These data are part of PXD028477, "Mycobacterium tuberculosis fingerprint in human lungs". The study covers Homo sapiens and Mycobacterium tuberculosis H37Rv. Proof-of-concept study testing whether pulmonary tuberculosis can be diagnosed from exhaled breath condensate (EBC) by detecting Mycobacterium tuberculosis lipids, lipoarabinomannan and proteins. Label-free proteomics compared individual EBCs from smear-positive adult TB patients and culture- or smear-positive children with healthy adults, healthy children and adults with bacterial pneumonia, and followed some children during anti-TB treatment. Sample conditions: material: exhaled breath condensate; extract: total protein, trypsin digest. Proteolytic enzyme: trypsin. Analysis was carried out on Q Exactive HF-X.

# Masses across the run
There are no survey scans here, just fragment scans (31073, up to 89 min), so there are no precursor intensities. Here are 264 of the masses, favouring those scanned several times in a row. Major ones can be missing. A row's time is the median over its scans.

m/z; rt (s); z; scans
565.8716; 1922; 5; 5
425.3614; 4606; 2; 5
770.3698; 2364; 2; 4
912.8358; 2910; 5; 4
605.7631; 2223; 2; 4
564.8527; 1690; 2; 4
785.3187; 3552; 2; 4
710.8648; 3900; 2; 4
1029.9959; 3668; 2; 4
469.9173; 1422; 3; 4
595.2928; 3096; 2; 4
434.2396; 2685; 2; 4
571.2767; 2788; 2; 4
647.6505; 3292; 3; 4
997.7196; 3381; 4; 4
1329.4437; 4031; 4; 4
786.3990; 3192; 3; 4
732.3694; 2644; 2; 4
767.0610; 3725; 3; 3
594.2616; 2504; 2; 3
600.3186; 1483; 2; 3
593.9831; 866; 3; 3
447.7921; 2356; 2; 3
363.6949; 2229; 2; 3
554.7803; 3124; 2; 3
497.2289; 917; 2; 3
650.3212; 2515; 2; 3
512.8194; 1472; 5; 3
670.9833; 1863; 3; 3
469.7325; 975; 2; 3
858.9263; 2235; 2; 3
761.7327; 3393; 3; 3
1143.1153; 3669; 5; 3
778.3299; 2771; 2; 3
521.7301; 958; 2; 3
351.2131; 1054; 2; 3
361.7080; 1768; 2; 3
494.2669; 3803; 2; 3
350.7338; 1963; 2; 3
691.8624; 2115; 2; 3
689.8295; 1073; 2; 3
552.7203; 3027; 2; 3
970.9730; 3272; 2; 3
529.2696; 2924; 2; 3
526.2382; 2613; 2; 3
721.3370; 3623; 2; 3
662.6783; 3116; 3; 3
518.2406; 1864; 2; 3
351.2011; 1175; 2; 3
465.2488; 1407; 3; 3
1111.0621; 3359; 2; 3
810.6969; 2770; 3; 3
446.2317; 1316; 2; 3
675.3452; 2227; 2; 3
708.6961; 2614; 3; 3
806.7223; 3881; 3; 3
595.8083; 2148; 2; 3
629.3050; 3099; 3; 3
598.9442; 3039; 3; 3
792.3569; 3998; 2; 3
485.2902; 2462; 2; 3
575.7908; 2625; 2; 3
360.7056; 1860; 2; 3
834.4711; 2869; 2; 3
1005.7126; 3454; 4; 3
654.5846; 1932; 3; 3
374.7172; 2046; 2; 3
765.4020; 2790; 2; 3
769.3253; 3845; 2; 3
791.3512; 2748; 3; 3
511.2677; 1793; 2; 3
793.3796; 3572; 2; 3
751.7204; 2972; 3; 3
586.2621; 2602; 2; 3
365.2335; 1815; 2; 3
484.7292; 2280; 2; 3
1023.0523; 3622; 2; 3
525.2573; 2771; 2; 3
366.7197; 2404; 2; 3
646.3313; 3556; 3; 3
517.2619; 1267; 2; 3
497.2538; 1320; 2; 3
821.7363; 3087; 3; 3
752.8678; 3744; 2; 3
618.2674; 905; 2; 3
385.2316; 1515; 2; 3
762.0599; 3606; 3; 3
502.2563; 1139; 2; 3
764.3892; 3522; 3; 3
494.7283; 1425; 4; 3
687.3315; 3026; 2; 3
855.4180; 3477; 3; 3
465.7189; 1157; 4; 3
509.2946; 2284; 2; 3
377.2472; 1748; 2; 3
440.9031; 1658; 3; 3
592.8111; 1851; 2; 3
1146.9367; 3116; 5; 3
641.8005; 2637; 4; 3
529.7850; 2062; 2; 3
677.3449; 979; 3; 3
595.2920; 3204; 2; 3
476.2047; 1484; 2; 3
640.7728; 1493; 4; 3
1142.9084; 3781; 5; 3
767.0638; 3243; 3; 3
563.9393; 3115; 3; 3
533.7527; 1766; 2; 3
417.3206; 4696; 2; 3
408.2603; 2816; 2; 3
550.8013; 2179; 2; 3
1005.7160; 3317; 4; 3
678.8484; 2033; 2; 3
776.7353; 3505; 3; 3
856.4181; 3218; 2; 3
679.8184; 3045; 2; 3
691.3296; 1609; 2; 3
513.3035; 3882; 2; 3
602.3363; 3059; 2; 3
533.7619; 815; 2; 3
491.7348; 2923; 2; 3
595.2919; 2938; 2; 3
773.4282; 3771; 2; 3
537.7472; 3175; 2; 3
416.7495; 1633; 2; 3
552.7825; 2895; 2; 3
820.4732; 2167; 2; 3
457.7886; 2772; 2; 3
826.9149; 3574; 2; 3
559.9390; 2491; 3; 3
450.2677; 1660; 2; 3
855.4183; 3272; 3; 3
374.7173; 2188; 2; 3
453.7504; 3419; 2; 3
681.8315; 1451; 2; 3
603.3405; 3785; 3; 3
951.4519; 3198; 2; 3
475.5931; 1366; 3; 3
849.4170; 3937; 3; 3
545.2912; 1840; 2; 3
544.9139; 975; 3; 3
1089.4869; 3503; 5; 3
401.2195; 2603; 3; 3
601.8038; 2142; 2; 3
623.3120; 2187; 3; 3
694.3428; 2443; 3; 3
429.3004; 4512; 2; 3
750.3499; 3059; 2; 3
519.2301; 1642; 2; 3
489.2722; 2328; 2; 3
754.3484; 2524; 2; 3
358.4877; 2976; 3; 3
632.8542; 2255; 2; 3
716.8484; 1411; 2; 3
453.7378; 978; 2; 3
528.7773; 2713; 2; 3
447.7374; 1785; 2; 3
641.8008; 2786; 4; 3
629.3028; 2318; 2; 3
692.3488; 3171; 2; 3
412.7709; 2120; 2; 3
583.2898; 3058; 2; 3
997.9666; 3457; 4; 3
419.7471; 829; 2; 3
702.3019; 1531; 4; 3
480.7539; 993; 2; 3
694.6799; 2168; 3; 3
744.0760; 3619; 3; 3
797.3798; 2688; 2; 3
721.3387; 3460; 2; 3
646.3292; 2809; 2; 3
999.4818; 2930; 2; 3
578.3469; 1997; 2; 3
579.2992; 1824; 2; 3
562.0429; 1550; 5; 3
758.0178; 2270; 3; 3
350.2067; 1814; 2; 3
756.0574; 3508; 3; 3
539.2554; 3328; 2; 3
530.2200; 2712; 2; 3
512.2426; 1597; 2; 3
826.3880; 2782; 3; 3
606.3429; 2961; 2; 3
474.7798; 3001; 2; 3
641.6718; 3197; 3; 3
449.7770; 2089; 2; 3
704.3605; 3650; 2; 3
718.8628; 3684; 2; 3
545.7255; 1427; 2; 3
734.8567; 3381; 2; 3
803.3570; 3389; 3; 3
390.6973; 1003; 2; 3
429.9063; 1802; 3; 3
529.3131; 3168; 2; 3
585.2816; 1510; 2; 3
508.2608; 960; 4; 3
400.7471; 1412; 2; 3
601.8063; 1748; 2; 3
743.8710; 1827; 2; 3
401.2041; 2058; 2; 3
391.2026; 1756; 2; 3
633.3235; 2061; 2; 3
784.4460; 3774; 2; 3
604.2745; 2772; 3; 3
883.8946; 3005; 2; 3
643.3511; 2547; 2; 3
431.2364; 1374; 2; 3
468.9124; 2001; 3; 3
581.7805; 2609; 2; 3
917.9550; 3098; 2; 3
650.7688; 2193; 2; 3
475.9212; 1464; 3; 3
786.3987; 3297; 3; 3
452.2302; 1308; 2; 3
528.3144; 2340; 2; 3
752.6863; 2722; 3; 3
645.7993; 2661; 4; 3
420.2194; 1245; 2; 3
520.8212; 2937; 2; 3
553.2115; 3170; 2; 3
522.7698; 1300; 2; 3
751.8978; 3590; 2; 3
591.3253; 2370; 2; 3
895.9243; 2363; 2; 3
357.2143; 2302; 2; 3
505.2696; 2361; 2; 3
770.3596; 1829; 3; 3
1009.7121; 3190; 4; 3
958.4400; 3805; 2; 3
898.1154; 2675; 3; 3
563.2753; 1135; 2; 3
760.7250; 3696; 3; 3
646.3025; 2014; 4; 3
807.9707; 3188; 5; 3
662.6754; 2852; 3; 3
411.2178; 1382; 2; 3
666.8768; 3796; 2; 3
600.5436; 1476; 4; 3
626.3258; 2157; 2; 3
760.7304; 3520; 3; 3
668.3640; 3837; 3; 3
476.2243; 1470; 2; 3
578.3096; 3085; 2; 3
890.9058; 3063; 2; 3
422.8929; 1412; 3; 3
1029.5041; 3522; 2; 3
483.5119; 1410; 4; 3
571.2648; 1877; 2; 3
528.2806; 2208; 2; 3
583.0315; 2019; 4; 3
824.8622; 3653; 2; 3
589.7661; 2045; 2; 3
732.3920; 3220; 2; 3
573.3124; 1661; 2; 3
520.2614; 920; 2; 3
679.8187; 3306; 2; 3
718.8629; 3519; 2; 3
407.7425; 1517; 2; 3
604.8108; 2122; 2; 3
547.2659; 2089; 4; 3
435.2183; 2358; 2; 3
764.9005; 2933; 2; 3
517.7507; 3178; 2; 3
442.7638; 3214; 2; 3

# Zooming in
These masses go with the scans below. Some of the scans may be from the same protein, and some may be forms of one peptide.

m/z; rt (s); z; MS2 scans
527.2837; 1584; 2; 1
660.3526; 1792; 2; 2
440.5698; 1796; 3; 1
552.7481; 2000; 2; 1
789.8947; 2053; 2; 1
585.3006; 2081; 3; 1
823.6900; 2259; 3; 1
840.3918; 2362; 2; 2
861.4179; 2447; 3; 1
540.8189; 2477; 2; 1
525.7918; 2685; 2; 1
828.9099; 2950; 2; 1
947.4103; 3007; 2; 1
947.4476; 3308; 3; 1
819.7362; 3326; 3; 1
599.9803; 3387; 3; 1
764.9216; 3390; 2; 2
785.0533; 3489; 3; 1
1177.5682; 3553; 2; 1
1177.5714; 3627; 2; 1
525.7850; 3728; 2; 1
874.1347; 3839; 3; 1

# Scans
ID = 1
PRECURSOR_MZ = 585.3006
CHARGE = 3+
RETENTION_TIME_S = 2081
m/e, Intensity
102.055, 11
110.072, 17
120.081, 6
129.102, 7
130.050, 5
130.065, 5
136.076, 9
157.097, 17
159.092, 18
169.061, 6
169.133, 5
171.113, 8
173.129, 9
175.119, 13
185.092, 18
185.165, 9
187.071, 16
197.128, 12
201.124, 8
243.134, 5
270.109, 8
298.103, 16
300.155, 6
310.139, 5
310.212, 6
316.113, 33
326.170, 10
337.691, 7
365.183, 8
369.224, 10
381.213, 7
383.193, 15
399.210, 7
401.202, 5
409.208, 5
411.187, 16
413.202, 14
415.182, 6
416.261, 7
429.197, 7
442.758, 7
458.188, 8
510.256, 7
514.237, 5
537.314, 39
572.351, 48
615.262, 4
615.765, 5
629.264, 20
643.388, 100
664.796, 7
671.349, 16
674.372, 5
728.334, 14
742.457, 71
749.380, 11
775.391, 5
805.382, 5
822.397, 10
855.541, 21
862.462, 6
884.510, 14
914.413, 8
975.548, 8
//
Top hit: SPLDPTSGDPLHPAPPR
Assignment confidence: 0.99
Ions assigned:
175.119,y1 +R
369.224,y3 +PP
537.314,y5 +PA
674.372,y6 +H
337.691,y6++
884.510,y8 +PL
442.758,y8++
671.349,y13++
185.092,b2 +SP
413.202,b4 +LD
510.256,b5 +P
157.097,a2
270.109,internal GDP
326.170,internal PLD
383.193,internal GDPL
458.188,internal PTSGD
110.072,Imm-H
Probable second peptide in the scan: EGEIVAGVIQR (2+), giving b2 187.071, b3 316.113, y3 416.261, b4 429.197, y5 572.351, y6 643.388, y7 742.457, y8 855.541

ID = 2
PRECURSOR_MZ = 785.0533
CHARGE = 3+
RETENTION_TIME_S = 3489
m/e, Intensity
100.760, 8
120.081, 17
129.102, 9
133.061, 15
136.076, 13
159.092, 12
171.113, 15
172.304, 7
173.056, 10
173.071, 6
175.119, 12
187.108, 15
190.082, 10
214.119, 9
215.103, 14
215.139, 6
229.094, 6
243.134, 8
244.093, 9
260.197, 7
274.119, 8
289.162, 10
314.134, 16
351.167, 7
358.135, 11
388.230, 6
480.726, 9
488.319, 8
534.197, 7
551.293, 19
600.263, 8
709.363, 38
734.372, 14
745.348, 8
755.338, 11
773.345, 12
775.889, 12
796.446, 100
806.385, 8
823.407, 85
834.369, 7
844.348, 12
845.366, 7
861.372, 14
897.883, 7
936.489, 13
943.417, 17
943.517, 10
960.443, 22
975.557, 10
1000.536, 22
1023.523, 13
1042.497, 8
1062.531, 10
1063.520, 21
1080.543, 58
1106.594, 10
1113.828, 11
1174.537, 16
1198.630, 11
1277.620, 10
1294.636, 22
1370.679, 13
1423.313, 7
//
Top hit: LENNEFNVVDVGSLNGTYVNR
Assignment confidence: 0.99
Ions assigned:
175.119,y1 +R
289.162,y2 +N
388.230,y3 +V
551.293,y4 +Y
709.363,y6 +GT
823.407,y7 +N
936.489,y8 +L
1023.523,y9 +S
1080.543,y10 +G
1294.636,y12 +DV
243.134,b2 +LE
600.263,b5 +NNE
861.372,b7 +FN
960.443,b8 +V
1174.537,b10 +VD
806.385,y7-NH3
1062.531,y10-H2O
1063.520,y10-NH3
1277.620,y12-NH3
844.348,b7-NH3
943.417,b8-NH3
215.139,a2
187.108,internal VD-CO
214.119,internal NV
215.103,internal VD
229.094,internal NN
244.093,internal EN
358.135,internal ENN
120.081,Imm-F
136.076,Imm-Y
Probable second peptide in the scan: TPDGPTGFPPGLWAR (2+), giving b3 314.134, b8 773.345, y7 796.446, y8 943.517, y9 1000.536, y11 1198.630, y13 1370.679

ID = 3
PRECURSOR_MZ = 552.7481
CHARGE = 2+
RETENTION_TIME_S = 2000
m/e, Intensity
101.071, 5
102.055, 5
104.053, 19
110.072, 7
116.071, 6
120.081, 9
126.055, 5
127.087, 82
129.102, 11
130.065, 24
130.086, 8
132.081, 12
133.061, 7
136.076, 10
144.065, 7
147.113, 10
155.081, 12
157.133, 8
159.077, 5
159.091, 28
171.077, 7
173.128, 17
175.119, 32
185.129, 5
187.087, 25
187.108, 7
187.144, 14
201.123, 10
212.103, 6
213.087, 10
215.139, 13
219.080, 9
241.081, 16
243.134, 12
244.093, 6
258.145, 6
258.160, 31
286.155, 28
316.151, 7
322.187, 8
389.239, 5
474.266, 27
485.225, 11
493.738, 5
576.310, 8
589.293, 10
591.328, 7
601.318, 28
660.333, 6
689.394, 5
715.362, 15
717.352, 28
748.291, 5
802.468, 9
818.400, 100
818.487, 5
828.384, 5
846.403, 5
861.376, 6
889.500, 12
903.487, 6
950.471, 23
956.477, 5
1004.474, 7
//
Top hit: [Acetyl]-TDMNPDIEK
Assignment confidence: 0.90
Ions assigned:
147.113,y1 +K
389.239,y3 +IE
601.318,y5 +PD
715.362,y6 +N
846.403,y7 +M
144.065,b1 +[Acetyl]-T
129.102,y1-H2O
130.086,y1-NH3
258.145,y2-H2O
828.384,y7-H2O
241.081,b2-H2O
116.071,a1
102.055,Imm-E
104.053,Imm-M

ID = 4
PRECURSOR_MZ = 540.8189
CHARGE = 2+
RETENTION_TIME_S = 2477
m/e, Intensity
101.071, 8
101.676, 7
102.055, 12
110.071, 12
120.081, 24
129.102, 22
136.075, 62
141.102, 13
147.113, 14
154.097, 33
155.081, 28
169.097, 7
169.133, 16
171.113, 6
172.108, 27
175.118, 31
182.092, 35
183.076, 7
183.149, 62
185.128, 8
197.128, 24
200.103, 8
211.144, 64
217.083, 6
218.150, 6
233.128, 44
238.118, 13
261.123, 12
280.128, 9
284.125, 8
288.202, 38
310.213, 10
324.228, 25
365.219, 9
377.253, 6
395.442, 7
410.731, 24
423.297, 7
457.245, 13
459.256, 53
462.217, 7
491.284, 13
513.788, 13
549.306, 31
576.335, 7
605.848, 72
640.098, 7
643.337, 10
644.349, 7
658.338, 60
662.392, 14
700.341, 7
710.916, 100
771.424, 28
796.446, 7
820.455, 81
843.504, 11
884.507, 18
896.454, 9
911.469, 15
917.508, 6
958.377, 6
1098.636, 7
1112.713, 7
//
Top hit: VPLLPVDEAK
Assignment confidence: 0.90
Ions assigned:
147.113,y1 +K
218.150,y2 +A
462.217,y4 +DE
658.338,y6 +PV
771.424,y7 +L
884.507,y8 +L
491.284,y9++ +P
197.128,b2 +VP
310.213,b3 +L
423.297,b4 +L
129.102,y1-H2O
169.133,a2
102.055,Imm-E

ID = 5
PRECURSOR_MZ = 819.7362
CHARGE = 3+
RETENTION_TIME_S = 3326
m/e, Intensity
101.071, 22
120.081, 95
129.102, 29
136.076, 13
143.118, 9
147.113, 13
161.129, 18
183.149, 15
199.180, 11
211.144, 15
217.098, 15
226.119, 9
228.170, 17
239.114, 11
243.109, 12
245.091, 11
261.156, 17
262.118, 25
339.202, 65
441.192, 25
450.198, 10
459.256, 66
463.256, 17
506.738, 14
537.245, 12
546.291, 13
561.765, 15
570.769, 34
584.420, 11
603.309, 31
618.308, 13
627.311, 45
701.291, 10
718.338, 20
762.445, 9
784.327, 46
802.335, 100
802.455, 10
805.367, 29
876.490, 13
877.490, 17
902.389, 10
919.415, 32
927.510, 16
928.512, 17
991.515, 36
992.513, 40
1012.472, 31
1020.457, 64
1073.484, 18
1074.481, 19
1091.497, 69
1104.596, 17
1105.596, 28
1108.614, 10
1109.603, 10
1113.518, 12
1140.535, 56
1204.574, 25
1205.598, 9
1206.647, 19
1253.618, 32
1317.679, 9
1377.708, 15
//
Top hit: HTGEEFTPLQLLATNSDGSPTGGK
Assignment confidence: 0.99
Ions assigned:
147.113,y1 +K
261.156,y3 +GG
459.256,y5 +PT
546.291,y6 +S
603.309,y7 +G
718.338,y8 +D
805.367,y9 +S
919.415,y10 +N
1020.457,y11 +T
1091.497,y12 +A
1204.574,y13 +L
1317.679,y14 +L
239.114,b2 +HT
701.291,b6
802.335,b7 +T
450.198,b8++ +P
1012.472,b9 +L
506.738,b9++
1140.535,b10 +Q
570.769,b10++
1253.618,b11 +L
627.311,b11++
129.102,y1-H2O
902.389,y10-NH3
1073.484,y12-H2O
1074.481,y12-NH3
537.245,y12-H2O++
784.327,b7-H2O
441.192,b8-H2O++
561.765,b10-H2O++
618.308,b11-H2O++
183.149,internal PL-CO
211.144,internal PL
339.202,internal PLQ
101.071,Imm-Q
120.081,Imm-F

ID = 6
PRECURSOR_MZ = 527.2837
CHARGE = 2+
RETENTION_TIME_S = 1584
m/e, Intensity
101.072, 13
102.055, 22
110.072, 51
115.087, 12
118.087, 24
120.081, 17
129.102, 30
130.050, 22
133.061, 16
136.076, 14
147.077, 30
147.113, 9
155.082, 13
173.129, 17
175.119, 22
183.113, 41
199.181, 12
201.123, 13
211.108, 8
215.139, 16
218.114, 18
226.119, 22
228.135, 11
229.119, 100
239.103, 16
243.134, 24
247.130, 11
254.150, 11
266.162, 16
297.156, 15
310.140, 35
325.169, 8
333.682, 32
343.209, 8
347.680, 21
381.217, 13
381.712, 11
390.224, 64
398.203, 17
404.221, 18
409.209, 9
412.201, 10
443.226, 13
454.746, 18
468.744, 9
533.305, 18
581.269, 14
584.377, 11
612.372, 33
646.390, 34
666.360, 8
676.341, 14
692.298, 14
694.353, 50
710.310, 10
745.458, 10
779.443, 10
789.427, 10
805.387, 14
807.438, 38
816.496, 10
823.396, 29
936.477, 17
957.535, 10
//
Top hit: HKEGELLEV
Assignment confidence: 0.99
Ions assigned:
118.087,y1 +V
247.130,y2 +E
266.162,b2 +HK
581.269,b5 +EGE
694.353,b6 +L
347.680,b6++
807.438,b7 +L
404.221,b7++
936.477,b8 +E
468.744,b8++
229.119,y2-H2O
676.341,b6-H2O
789.427,b7-H2O
666.360,a6
779.443,a7
102.055,Imm-E
110.072,Imm-H

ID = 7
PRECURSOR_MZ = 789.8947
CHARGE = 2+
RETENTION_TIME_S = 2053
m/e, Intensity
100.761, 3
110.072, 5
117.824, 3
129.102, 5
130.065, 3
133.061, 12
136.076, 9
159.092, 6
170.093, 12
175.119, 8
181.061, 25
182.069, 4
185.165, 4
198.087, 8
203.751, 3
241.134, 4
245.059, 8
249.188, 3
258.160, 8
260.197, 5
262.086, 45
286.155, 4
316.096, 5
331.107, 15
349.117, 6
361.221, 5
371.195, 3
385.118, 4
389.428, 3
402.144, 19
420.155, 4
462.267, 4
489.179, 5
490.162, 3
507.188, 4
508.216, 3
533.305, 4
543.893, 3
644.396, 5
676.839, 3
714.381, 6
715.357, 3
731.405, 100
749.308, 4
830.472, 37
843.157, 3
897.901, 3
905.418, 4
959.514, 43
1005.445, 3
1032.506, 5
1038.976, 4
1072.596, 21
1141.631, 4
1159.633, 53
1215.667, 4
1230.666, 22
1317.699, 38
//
Top hit: NM[Oxidation]SASLEVPTATSVR
Assignment confidence: 0.99
Ions assigned:
175.119,y1 +R
361.221,y3 +SV
462.267,y4 +T
533.305,y5 +A
731.405,y7 +PT
830.472,y8 +V
959.514,y9 +E
1072.596,y10 +L
1159.633,y11 +S
1230.666,y12 +A
1317.699,y13 +S
262.086,b2 +NM[Oxidation]
349.117,b3 +S
420.155,b4 +A
507.188,b5 +S
749.308,b7 +LE
714.381,y7-NH3
1141.631,y11-H2O
198.087,b2-CH4SO
245.059,b2-NH3
331.107,b3-H2O
402.144,b4-H2O
489.179,b5-H2O
490.162,b5-NH3
371.195,internal PTAT

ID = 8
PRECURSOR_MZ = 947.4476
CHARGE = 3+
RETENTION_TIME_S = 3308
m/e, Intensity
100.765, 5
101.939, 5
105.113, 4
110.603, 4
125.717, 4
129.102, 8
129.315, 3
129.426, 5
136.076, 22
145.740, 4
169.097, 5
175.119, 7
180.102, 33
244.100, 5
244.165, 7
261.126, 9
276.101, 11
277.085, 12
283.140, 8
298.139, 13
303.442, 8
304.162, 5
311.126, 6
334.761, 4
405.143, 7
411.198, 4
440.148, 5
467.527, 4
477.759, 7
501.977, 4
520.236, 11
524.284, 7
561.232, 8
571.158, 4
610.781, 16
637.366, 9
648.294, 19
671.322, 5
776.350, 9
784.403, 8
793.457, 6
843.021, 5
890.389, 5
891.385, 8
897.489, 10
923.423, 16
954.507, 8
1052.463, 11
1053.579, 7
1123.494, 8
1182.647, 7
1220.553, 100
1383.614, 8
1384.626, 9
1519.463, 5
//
Top hit: LM[Oxidation]PGQGAIIGVGAM[Oxidation]EYPAEFQGASEER
Assignment confidence: 0.99
Ions assigned:
175.119,y1 +R
304.162,y2 +E
520.236,y4 +SE
648.294,y6 +GA
776.350,y7 +Q
923.423,y8 +F
1052.463,y9 +E
1123.494,y10 +A
1220.553,y11 +P
610.781,y11++
1383.614,y12 +Y
261.126,b2 +LM[Oxidation]
671.322,b7
784.403,b8 +I
897.489,b9 +I
954.507,b10 +G
1053.579,b11 +V
169.097,internal PA
276.101,internal GAM[Oxidation]
277.085,internal M[Oxidation]E
283.140,internal PGQ
298.139,internal PAE
405.143,internal GAM[Oxidation]E
411.198,internal PGQGA
440.148,internal M[Oxidation]EY
524.284,internal PGQGAI
136.076,Imm-Y
1384.626,y12 isotope

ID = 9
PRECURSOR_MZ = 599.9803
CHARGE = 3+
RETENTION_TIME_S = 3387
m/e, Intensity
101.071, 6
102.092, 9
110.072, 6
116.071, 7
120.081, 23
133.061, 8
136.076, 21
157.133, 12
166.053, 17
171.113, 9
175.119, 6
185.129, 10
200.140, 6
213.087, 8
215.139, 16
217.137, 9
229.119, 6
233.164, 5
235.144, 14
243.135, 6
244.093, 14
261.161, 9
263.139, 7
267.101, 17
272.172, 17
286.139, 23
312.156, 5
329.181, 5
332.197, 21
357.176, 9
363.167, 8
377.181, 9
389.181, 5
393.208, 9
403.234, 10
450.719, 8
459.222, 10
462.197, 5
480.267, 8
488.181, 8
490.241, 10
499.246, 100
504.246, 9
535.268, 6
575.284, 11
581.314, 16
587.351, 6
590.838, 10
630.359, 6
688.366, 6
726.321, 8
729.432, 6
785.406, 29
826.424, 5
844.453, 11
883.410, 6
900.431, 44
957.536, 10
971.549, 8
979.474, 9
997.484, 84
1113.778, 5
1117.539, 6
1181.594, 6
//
Top hit: IGDAFLALPN[Deamidated]GFTAHPR
Assignment confidence: 0.99
Ions assigned:
175.119,y1 +R
272.172,y2 +P
480.267,y4 +AH
581.314,y5 +T
785.406,y7 +GF
393.208,y7++
900.431,y8 +N[Deamidated]
450.719,y8++
997.484,y9 +P
499.246,y9++
1181.594,y11 +AL
171.113,b2 +IG
286.139,b3 +D
357.176,b4 +A
504.246,b5 +F
688.366,b7 +LA
883.410,y8-NH3
979.474,y9-H2O
490.241,y9-H2O++
329.181,a4
157.133,internal LA-CO
185.129,internal LA
213.087,internal PN[Deamidated]
233.164,internal FL-CO
244.093,internal GDA
261.161,internal FL
332.197,internal AFL
377.181,internal GFTA
403.234,internal AFLA
110.072,Imm-H
120.081,Imm-F

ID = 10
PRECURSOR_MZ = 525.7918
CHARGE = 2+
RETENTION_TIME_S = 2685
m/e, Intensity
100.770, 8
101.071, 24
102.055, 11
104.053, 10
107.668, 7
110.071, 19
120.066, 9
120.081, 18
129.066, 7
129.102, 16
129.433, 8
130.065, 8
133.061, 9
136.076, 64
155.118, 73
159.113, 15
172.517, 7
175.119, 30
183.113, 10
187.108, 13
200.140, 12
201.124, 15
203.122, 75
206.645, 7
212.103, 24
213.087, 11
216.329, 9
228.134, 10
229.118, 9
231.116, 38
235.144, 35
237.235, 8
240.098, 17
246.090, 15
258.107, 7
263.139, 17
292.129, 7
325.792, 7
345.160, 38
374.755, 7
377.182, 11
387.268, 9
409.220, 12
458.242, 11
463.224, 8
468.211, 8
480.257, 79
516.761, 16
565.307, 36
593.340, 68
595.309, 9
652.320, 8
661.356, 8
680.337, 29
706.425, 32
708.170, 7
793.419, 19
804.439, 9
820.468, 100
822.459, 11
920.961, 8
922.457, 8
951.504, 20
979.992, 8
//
Top hit: VMNLIAAYR
Assignment confidence: 0.99
Ions assigned:
175.119,y1 +R
409.220,y3 +AY
480.257,y4 +A
593.340,y5 +I
706.425,y6 +L
820.468,y7 +N
951.504,y8 +M
231.116,b2 +VM
345.160,b3 +N
458.242,b4 +L
203.122,a2
200.140,internal NL-CO
228.134,internal NL
246.090,internal MN
104.053,Imm-M
136.076,Imm-Y

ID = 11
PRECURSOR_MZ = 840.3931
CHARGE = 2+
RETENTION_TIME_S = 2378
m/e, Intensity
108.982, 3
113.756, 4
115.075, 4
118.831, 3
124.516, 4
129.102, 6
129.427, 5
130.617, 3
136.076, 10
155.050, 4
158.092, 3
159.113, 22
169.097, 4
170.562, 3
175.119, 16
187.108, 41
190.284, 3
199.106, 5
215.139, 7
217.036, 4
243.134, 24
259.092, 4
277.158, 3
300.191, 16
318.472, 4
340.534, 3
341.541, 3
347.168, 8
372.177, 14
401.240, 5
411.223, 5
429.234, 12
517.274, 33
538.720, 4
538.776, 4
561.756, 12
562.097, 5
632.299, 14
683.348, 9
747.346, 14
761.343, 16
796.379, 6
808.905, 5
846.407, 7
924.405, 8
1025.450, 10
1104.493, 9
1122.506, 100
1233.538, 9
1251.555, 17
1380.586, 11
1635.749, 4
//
Top hit: SVLEEPTYEDGIGDR
Assignment confidence: 0.99
Ions assigned:
175.119,y1 +R
347.168,y3 +GD
517.274,y5 +GI
632.299,y6 +D
761.343,y7 +E
924.405,y8 +Y
1025.450,y9 +T
1122.506,y10 +P
561.756,y10++
1251.555,y11 +E
1380.586,y12 +E
747.346,y13++ +L
187.108,b2 +SV
300.191,b3 +L
429.234,b4 +E
158.092,y1-NH3
1104.493,y10-H2O
1233.538,y11-H2O
169.097,b2-H2O
411.223,b4-H2O
159.113,a2
401.240,a4
199.106,internal PT
215.139,internal LE-CO
243.134,internal LE
259.092,internal EE
372.177,internal LEE
136.076,Imm-Y

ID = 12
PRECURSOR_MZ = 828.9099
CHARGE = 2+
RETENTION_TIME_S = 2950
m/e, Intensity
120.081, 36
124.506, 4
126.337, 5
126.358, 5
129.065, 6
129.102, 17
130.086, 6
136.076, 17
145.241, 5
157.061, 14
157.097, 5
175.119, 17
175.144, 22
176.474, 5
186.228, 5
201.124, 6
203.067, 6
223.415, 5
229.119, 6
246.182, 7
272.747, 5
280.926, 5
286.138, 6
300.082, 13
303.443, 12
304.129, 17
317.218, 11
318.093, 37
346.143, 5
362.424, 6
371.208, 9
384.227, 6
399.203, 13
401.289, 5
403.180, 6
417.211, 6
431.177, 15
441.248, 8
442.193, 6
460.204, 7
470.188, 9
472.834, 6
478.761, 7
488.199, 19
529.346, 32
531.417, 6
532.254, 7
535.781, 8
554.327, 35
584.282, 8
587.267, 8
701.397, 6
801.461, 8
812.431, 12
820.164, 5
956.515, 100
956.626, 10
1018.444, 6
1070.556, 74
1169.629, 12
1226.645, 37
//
Top hit: N[Deamidated]SDLGVNPTNDGALIR
Assignment confidence: 0.98
Ions assigned:
175.119,y1 +R
401.289,y3 +LI
529.346,y5 +GA
956.515,y9
478.761,y9++
1070.556,y10 +N
535.781,y10++
1169.629,y11 +V
1226.645,y12 +G
203.067,b2 +N[Deamidated]S
318.093,b3 +D
431.177,b4 +L
488.199,b5 +G
587.267,b6 +V
300.082,b3-H2O
470.188,b5-H2O
403.180,a4
460.204,a5
129.065,internal GA
129.102,internal GV-CO
157.097,internal GV
201.124,internal DL-CO
229.119,internal DL
286.138,internal DLG
384.227,internal LGVN

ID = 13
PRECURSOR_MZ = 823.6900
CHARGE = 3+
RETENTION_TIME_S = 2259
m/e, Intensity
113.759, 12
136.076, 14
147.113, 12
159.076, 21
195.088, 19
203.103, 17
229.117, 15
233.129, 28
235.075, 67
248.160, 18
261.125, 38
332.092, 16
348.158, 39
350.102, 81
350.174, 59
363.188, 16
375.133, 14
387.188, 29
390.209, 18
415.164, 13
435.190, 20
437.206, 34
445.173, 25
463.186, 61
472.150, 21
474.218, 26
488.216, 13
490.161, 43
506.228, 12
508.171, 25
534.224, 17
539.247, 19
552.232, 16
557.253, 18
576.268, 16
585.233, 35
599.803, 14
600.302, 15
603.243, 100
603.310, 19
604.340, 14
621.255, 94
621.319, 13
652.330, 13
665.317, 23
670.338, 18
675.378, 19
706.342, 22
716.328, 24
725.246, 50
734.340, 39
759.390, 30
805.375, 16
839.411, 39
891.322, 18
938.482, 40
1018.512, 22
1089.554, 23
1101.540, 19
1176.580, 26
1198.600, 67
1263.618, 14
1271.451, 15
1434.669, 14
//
Top hit: GHNEGDDPSM[Oxidation]TNPYVYDVVDTK
Assignment confidence: 0.90
Ions assigned:
147.113,y1 +K
248.160,y2 +T
363.188,y3 +D
839.411,y7
938.482,y8 +V
1101.540,y9 +Y
1198.600,y10 +P
599.803,y10++
195.088,b2 +GH
725.246,b7
1271.451,b12
891.322,b9-H2O
136.076,Imm-Y
600.302,y10++ isotope

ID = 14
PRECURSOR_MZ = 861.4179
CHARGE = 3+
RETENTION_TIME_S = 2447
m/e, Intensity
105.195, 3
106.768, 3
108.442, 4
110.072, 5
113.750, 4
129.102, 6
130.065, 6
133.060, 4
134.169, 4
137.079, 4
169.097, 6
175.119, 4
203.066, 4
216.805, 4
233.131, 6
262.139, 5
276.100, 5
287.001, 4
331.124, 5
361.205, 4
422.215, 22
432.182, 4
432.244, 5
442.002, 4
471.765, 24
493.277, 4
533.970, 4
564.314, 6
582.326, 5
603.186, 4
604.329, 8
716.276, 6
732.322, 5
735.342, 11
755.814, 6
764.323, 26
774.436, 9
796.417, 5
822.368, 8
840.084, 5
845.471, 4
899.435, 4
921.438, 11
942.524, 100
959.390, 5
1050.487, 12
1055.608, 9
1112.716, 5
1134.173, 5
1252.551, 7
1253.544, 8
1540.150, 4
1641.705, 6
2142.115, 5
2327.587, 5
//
Top hit: HGVQPSESVESDQM[Oxidation]IPAGLATAVDK
Assignment confidence: 0.99
Ions assigned:
262.139,y2 +DK
361.205,y3 +V
432.244,y4 +A
604.329,y6 +AT
774.436,y8 +GL
845.471,y9 +A
942.524,y10 +P
471.765,y10++
1055.608,y11 +I
422.215,b4
735.342,b7 +PSE
822.368,b8 +S
921.438,b9 +V
1050.487,b10 +E
1252.551,b12 +SD
764.323,b14++ +QM[Oxidation]
129.102,y1-H2O
755.814,b14-NH3++
840.084,precursor-CH4SO+++
169.097,internal PA
203.066,internal SD
276.100,internal QM[Oxidation]
331.124,internal SDQ
110.072,Imm-H
1253.544,b12 isotope

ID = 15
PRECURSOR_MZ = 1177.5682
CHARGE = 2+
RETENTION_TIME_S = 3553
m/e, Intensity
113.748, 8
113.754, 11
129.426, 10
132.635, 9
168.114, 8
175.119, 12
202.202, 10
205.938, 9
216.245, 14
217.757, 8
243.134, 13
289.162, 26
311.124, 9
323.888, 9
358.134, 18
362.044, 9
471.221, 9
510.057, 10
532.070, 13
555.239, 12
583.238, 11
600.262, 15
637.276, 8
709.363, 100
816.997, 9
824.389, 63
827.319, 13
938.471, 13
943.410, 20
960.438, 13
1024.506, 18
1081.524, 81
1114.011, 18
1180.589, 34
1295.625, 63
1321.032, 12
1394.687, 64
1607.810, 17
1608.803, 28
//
Against scan 2, this peptide measures about 0.98 Da heavier. The peaks in common include scan 2's b2, b5, b8, y1, y2 and y6. Moved by the same mass: that scan's y7 to 824.389, y9 to 1024.506, y10 to 1081.524, y12 to 1295.625.
Top hit: LENNEFNVVDVGSLN[Deamidated]GTYVNR
Assignment confidence: 0.99
Ions assigned:
175.119,y1 +R
289.162,y2 +N
709.363,y6
824.389,y7 +N[Deamidated]
1024.506,y9 +SL
1081.524,y10 +G
1180.589,y11 +V
1295.625,y12 +D
1394.687,y13 +V
1607.810,y15 +NV
243.134,b2 +LE
471.221,b4 +NN
600.262,b5 +E
960.438,b8 +FNV
583.238,b5-NH3
943.410,b8-NH3
358.134,internal ENN
1608.803,y15 isotope

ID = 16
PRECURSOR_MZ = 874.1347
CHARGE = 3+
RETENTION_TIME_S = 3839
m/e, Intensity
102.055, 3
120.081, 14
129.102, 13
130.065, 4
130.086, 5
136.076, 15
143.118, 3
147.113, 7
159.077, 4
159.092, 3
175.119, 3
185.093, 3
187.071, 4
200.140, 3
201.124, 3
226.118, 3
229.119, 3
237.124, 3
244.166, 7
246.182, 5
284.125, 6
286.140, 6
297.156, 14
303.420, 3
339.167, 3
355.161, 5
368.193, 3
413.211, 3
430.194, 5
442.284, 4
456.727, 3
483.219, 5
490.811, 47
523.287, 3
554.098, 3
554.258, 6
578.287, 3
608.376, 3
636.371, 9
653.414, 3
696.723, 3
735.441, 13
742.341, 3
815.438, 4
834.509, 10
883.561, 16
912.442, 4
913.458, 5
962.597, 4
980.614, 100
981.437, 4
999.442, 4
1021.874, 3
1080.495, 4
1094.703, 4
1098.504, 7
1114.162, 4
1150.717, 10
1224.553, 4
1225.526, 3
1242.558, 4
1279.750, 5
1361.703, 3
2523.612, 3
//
Top hit: DAPAQAGTESAVSGVEGLPPGSALLVVK
Assignment confidence: 0.99
Ions assigned:
147.113,y1 +K
246.182,y2 +V
883.561,y9
442.284,y9++
980.614,y10 +P
490.811,y10++
1150.717,y12 +GL
1279.750,y13 +E
187.071,b2 +DA
284.125,b3 +P
355.161,b4 +A
483.219,b5 +Q
554.258,b6 +A
999.442,b11
1098.504,b12 +V
1242.558,b14 +SG
129.102,y1-H2O
130.086,y1-NH3
962.597,y10-H2O
981.437,b11-H2O
1080.495,b12-H2O
1224.553,b14-H2O
1225.526,b14-NH3
159.077,a2
201.124,internal VE-CO
229.119,internal VE
286.140,internal GVE
297.156,internal PAQ
339.167,internal PPGS
368.193,internal APAQ
523.287,internal PPGSAL
102.055,Imm-E

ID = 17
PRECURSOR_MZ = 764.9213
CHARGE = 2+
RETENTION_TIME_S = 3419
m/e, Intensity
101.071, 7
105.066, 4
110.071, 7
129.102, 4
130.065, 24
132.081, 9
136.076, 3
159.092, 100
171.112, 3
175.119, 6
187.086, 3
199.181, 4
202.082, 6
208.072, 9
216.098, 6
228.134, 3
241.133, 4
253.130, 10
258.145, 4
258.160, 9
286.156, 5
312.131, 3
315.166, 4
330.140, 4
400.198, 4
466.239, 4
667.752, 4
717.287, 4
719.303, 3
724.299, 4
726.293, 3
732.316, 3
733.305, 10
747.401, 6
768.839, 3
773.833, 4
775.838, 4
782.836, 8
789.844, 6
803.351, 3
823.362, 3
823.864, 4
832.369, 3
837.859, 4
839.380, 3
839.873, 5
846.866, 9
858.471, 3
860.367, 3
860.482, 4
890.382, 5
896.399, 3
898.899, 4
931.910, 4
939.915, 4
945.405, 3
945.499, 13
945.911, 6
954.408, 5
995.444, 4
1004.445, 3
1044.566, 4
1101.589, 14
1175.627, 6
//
Top hit: VASGLGVSADDLLGVR
Assignment confidence: 0.90
Ions assigned:
175.119,y1 +R
858.471,y8
945.499,y9 +S
1044.566,y10 +V
1101.589,y11 +G
171.112,b2 +VA
258.145,b3 +S
315.166,b4 +G

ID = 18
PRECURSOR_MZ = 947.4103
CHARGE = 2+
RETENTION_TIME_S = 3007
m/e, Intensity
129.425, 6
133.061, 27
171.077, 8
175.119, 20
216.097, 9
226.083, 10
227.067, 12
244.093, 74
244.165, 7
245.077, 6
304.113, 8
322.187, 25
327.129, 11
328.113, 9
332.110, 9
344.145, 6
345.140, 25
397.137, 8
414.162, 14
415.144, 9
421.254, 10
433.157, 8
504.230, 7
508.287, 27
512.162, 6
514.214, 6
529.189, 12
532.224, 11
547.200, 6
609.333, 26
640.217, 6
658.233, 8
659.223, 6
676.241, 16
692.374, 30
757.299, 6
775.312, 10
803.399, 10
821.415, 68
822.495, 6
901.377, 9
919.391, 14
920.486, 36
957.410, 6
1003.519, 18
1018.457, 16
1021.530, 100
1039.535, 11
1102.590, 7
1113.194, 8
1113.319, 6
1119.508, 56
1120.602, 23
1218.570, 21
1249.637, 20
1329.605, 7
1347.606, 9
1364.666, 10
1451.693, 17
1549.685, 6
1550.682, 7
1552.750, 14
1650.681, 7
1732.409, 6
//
Top hit: DQTSDEVTVET[Phospho]TSVFR
Assignment confidence: 0.90
Close rivals: DQTSDEVTVETT[Phospho]SVFR 0.10
Localization is not certain.
Ions assigned for the first candidate:
175.119,y1 +R
322.187,y2 +F
421.254,y3 +V
508.287,y4 +S
609.333,y5 +T
919.391,y7 +ET[Phospho]
1018.457,y8 +V
1119.508,y9 +T
1218.570,y10 +V
1347.606,y11 +E
1549.685,y13 +SD
244.093,b2 +DQ
345.140,b3 +T
547.200,b5 +SD
676.241,b6 +E
775.312,b7 +V
692.374,y6-H3PO4
821.415,y7-H3PO4
901.377,y7-H2O
920.486,y8-H3PO4
1021.530,y9-H3PO4
1120.602,y10-H3PO4
1249.637,y11-H3PO4
1329.605,y11-H2O
1364.666,y12-H3PO4
1451.693,y13-H3PO4
1552.750,y14-H3PO4
226.083,b2-H2O
227.067,b2-NH3
327.129,b3-H2O
328.113,b3-NH3
414.162,b4-H2O
415.144,b4-NH3
529.189,b5-H2O
658.233,b6-H2O
659.223,b6-NH3
757.299,b7-H2O
957.410,b9-H2O
216.097,a2
245.077,internal DE
304.113,internal TSD
332.110,internal SDE
344.145,internal DEV
433.157,internal TSDE
1550.682,y13 isotope

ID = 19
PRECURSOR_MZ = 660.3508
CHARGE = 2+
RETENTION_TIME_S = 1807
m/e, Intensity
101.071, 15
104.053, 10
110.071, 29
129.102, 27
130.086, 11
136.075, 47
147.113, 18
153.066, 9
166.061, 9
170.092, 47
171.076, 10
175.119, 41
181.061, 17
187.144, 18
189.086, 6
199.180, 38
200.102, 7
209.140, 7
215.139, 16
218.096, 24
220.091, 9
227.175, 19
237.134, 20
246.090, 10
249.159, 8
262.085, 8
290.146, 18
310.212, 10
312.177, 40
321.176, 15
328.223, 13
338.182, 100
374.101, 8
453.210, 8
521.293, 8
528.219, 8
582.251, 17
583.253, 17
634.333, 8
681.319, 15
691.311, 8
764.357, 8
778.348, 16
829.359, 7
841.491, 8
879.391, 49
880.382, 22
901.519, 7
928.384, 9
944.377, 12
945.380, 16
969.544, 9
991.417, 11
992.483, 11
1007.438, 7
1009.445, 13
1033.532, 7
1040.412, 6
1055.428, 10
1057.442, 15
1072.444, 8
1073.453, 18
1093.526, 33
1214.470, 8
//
Top hit: LITLTSTYDHR
Assignment confidence: 0.99
Ions assigned:
175.119,y1 +R
312.177,y2 +H
691.311,y5 +TYD
778.348,y6 +S
879.391,y7 +T
992.483,y8 +L
1093.526,y9 +T
227.175,b2 +LI
328.223,b3 +T
310.212,b3-H2O
199.180,a2
110.071,Imm-H
136.075,Imm-Y

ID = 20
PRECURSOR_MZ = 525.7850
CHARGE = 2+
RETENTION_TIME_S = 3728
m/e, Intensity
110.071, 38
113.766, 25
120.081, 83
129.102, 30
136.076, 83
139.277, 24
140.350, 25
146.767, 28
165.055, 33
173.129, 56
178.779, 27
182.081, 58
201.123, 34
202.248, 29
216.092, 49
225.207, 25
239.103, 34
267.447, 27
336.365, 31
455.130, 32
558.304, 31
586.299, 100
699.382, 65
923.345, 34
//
Top hit: ISFTHLLGY
Assignment confidence: 0.99
Ions assigned:
182.081,y1 +Y
239.103,y2 +G
201.123,b2 +IS
586.299,b5 +FTH
699.382,b6 +L
173.129,a2
558.304,a5
110.071,Imm-H
120.081,Imm-F
136.076,Imm-Y

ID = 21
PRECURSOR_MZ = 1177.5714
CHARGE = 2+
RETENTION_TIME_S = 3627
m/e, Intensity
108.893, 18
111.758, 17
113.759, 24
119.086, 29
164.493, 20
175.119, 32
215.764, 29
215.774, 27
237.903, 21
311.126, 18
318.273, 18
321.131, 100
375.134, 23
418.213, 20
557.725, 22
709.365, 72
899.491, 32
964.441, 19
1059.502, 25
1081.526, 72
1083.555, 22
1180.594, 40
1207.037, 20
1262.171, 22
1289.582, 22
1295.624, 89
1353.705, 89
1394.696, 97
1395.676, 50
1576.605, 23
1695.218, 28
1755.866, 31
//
Same precursor as scan 15. The peaks in common include scan 15's y1, y6, y10, y11, y12 and y13.
Top hit: LENNEFNVVDVGSLN[Deamidated]GTYVNR
Assignment confidence: 0.85
Ions assigned:
175.119,y1 +R
709.365,y6
1081.526,y10
1180.594,y11 +V
1295.624,y12 +D
1394.696,y13 +V
1059.502,b9

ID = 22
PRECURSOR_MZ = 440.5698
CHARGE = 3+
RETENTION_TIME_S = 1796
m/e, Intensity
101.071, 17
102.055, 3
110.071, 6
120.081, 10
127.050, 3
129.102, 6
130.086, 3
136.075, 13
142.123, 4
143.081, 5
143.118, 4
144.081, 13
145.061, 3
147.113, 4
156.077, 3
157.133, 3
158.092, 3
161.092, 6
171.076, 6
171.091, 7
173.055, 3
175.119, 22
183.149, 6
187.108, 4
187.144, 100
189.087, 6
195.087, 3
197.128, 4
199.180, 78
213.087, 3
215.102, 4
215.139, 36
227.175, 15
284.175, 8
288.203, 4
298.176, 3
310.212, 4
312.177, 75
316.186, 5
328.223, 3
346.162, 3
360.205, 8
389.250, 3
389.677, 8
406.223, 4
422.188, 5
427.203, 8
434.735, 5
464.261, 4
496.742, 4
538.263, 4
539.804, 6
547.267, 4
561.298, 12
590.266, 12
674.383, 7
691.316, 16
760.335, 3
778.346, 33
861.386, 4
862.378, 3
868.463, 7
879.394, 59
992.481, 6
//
Same neutral mass as scan 19, at another charge and at about the same time. Shared peaks include that scan's b2, b3, y1, y2, y5, y6, y7 and y8.
Top hit: LITLTSTYDHR
Assignment confidence: 0.99
Ions assigned:
175.119,y1 +R
312.177,y2 +H
427.203,y3 +D
590.266,y4 +Y
691.316,y5 +T
346.162,y5++
778.346,y6 +S
389.677,y6++
879.394,y7 +T
992.481,y8 +L
496.742,y8++
547.267,y9++ +T
227.175,b2 +LI
328.223,b3 +T
158.092,y1-NH3
760.335,y6-H2O
861.386,y7-H2O
538.263,y9-H2O++
310.212,b3-H2O
199.180,a2
161.092,internal TS-CO
171.076,internal TS-H2O
187.144,internal IT-CO
189.087,internal TS
197.128,internal IT-H2O
215.139,internal IT
298.176,internal TLT-H2O
316.186,internal TLT
110.071,Imm-H
136.075,Imm-Y

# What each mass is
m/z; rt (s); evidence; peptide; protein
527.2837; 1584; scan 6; HKEGELLEV; frr
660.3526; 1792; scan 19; LITLTSTYDHR; kgd
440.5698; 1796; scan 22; LITLTSTYDHR; kgd
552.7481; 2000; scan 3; [Acetyl]-TDMNPDIEK; garA
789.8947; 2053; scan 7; NM[Oxidation]SASLEVPTATSVR; kgd
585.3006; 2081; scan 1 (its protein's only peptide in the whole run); SPLDPTSGDPLHPAPPR; 5'-3' exonuclease (A0ABD7H8Z0) (rests on one peptide)
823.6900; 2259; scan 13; GHNEGDDPSM[Oxidation]TNPYVYDVVDTK; kgd
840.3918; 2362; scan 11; SVLEEPTYEDGIGDR; kgd
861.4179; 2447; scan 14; HGVQPSESVESDQM[Oxidation]IPAGLATAVDK; kgd
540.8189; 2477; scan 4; VPLLPVDEAK; Conserved protein (O53905)
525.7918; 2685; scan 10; VMNLIAAYR; kgd
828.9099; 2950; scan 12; N[Deamidated]SDLGVNPTNDGALIR; frr
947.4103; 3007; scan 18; DQTSDEVTVET[Phospho]TSVFR (site uncertain); garA
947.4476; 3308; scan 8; LM[Oxidation]PGQGAIIGVGAM[Oxidation]EYPAEFQGASEER; kgd
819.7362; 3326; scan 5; HTGEEFTPLQLLATNSDGSPTGGK; kgd
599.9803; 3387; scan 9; IGDAFLALPN[Deamidated]GFTAHPR; kgd
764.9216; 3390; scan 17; VASGLGVSADDLLGVR; Conserved protein (O53905)
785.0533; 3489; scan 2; LENNEFNVVDVGSLNGTYVNR; garA
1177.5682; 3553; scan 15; LENNEFNVVDVGSLN[Deamidated]GTYVNR; garA
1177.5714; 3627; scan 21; LENNEFNVVDVGSLN[Deamidated]GTYVNR; garA
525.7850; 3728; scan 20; ISFTHLLGY; kgd
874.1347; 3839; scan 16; DAPAQAGTESAVSGVEGLPPGSALLVVK; garA

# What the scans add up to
- Scans 2, 3, 15, 16, 18 and 21: 4 peptides of Glycogen accumulation regulator GarA (garA, P9WJA9, Mycobacterium tuberculosis). These scans cover residues 2-26, 34-61 and 103-123 of its 162 residues.
- Scans 4 and 17: 2 peptides of Conserved protein (Rv1531, O53905, Mycobacterium tuberculosis). These scans cover residues 6-15 and 87-102 of its 188 residues.
- Scans 5, 7, 8, 9, 10, 11, 13, 14, 19, 20 and 22: 10 peptides of Multifunctional 2-oxoglutarate metabolism enzyme (kgd, P9WIS5, Mycobacterium tuberculosis). These scans cover residues 117-131, 157-165, 272-298, 307-317, 372-380, 750-771, 817-841, 847-863, 923-946 and 1096-1110 of its 1231 residues.
- Scans 6 and 12: 2 peptides of Ribosome-recycling factor (frr, P9WGY1, Mycobacterium tuberculosis). These scans cover residues 84-99 and 177-185 of its 185 residues.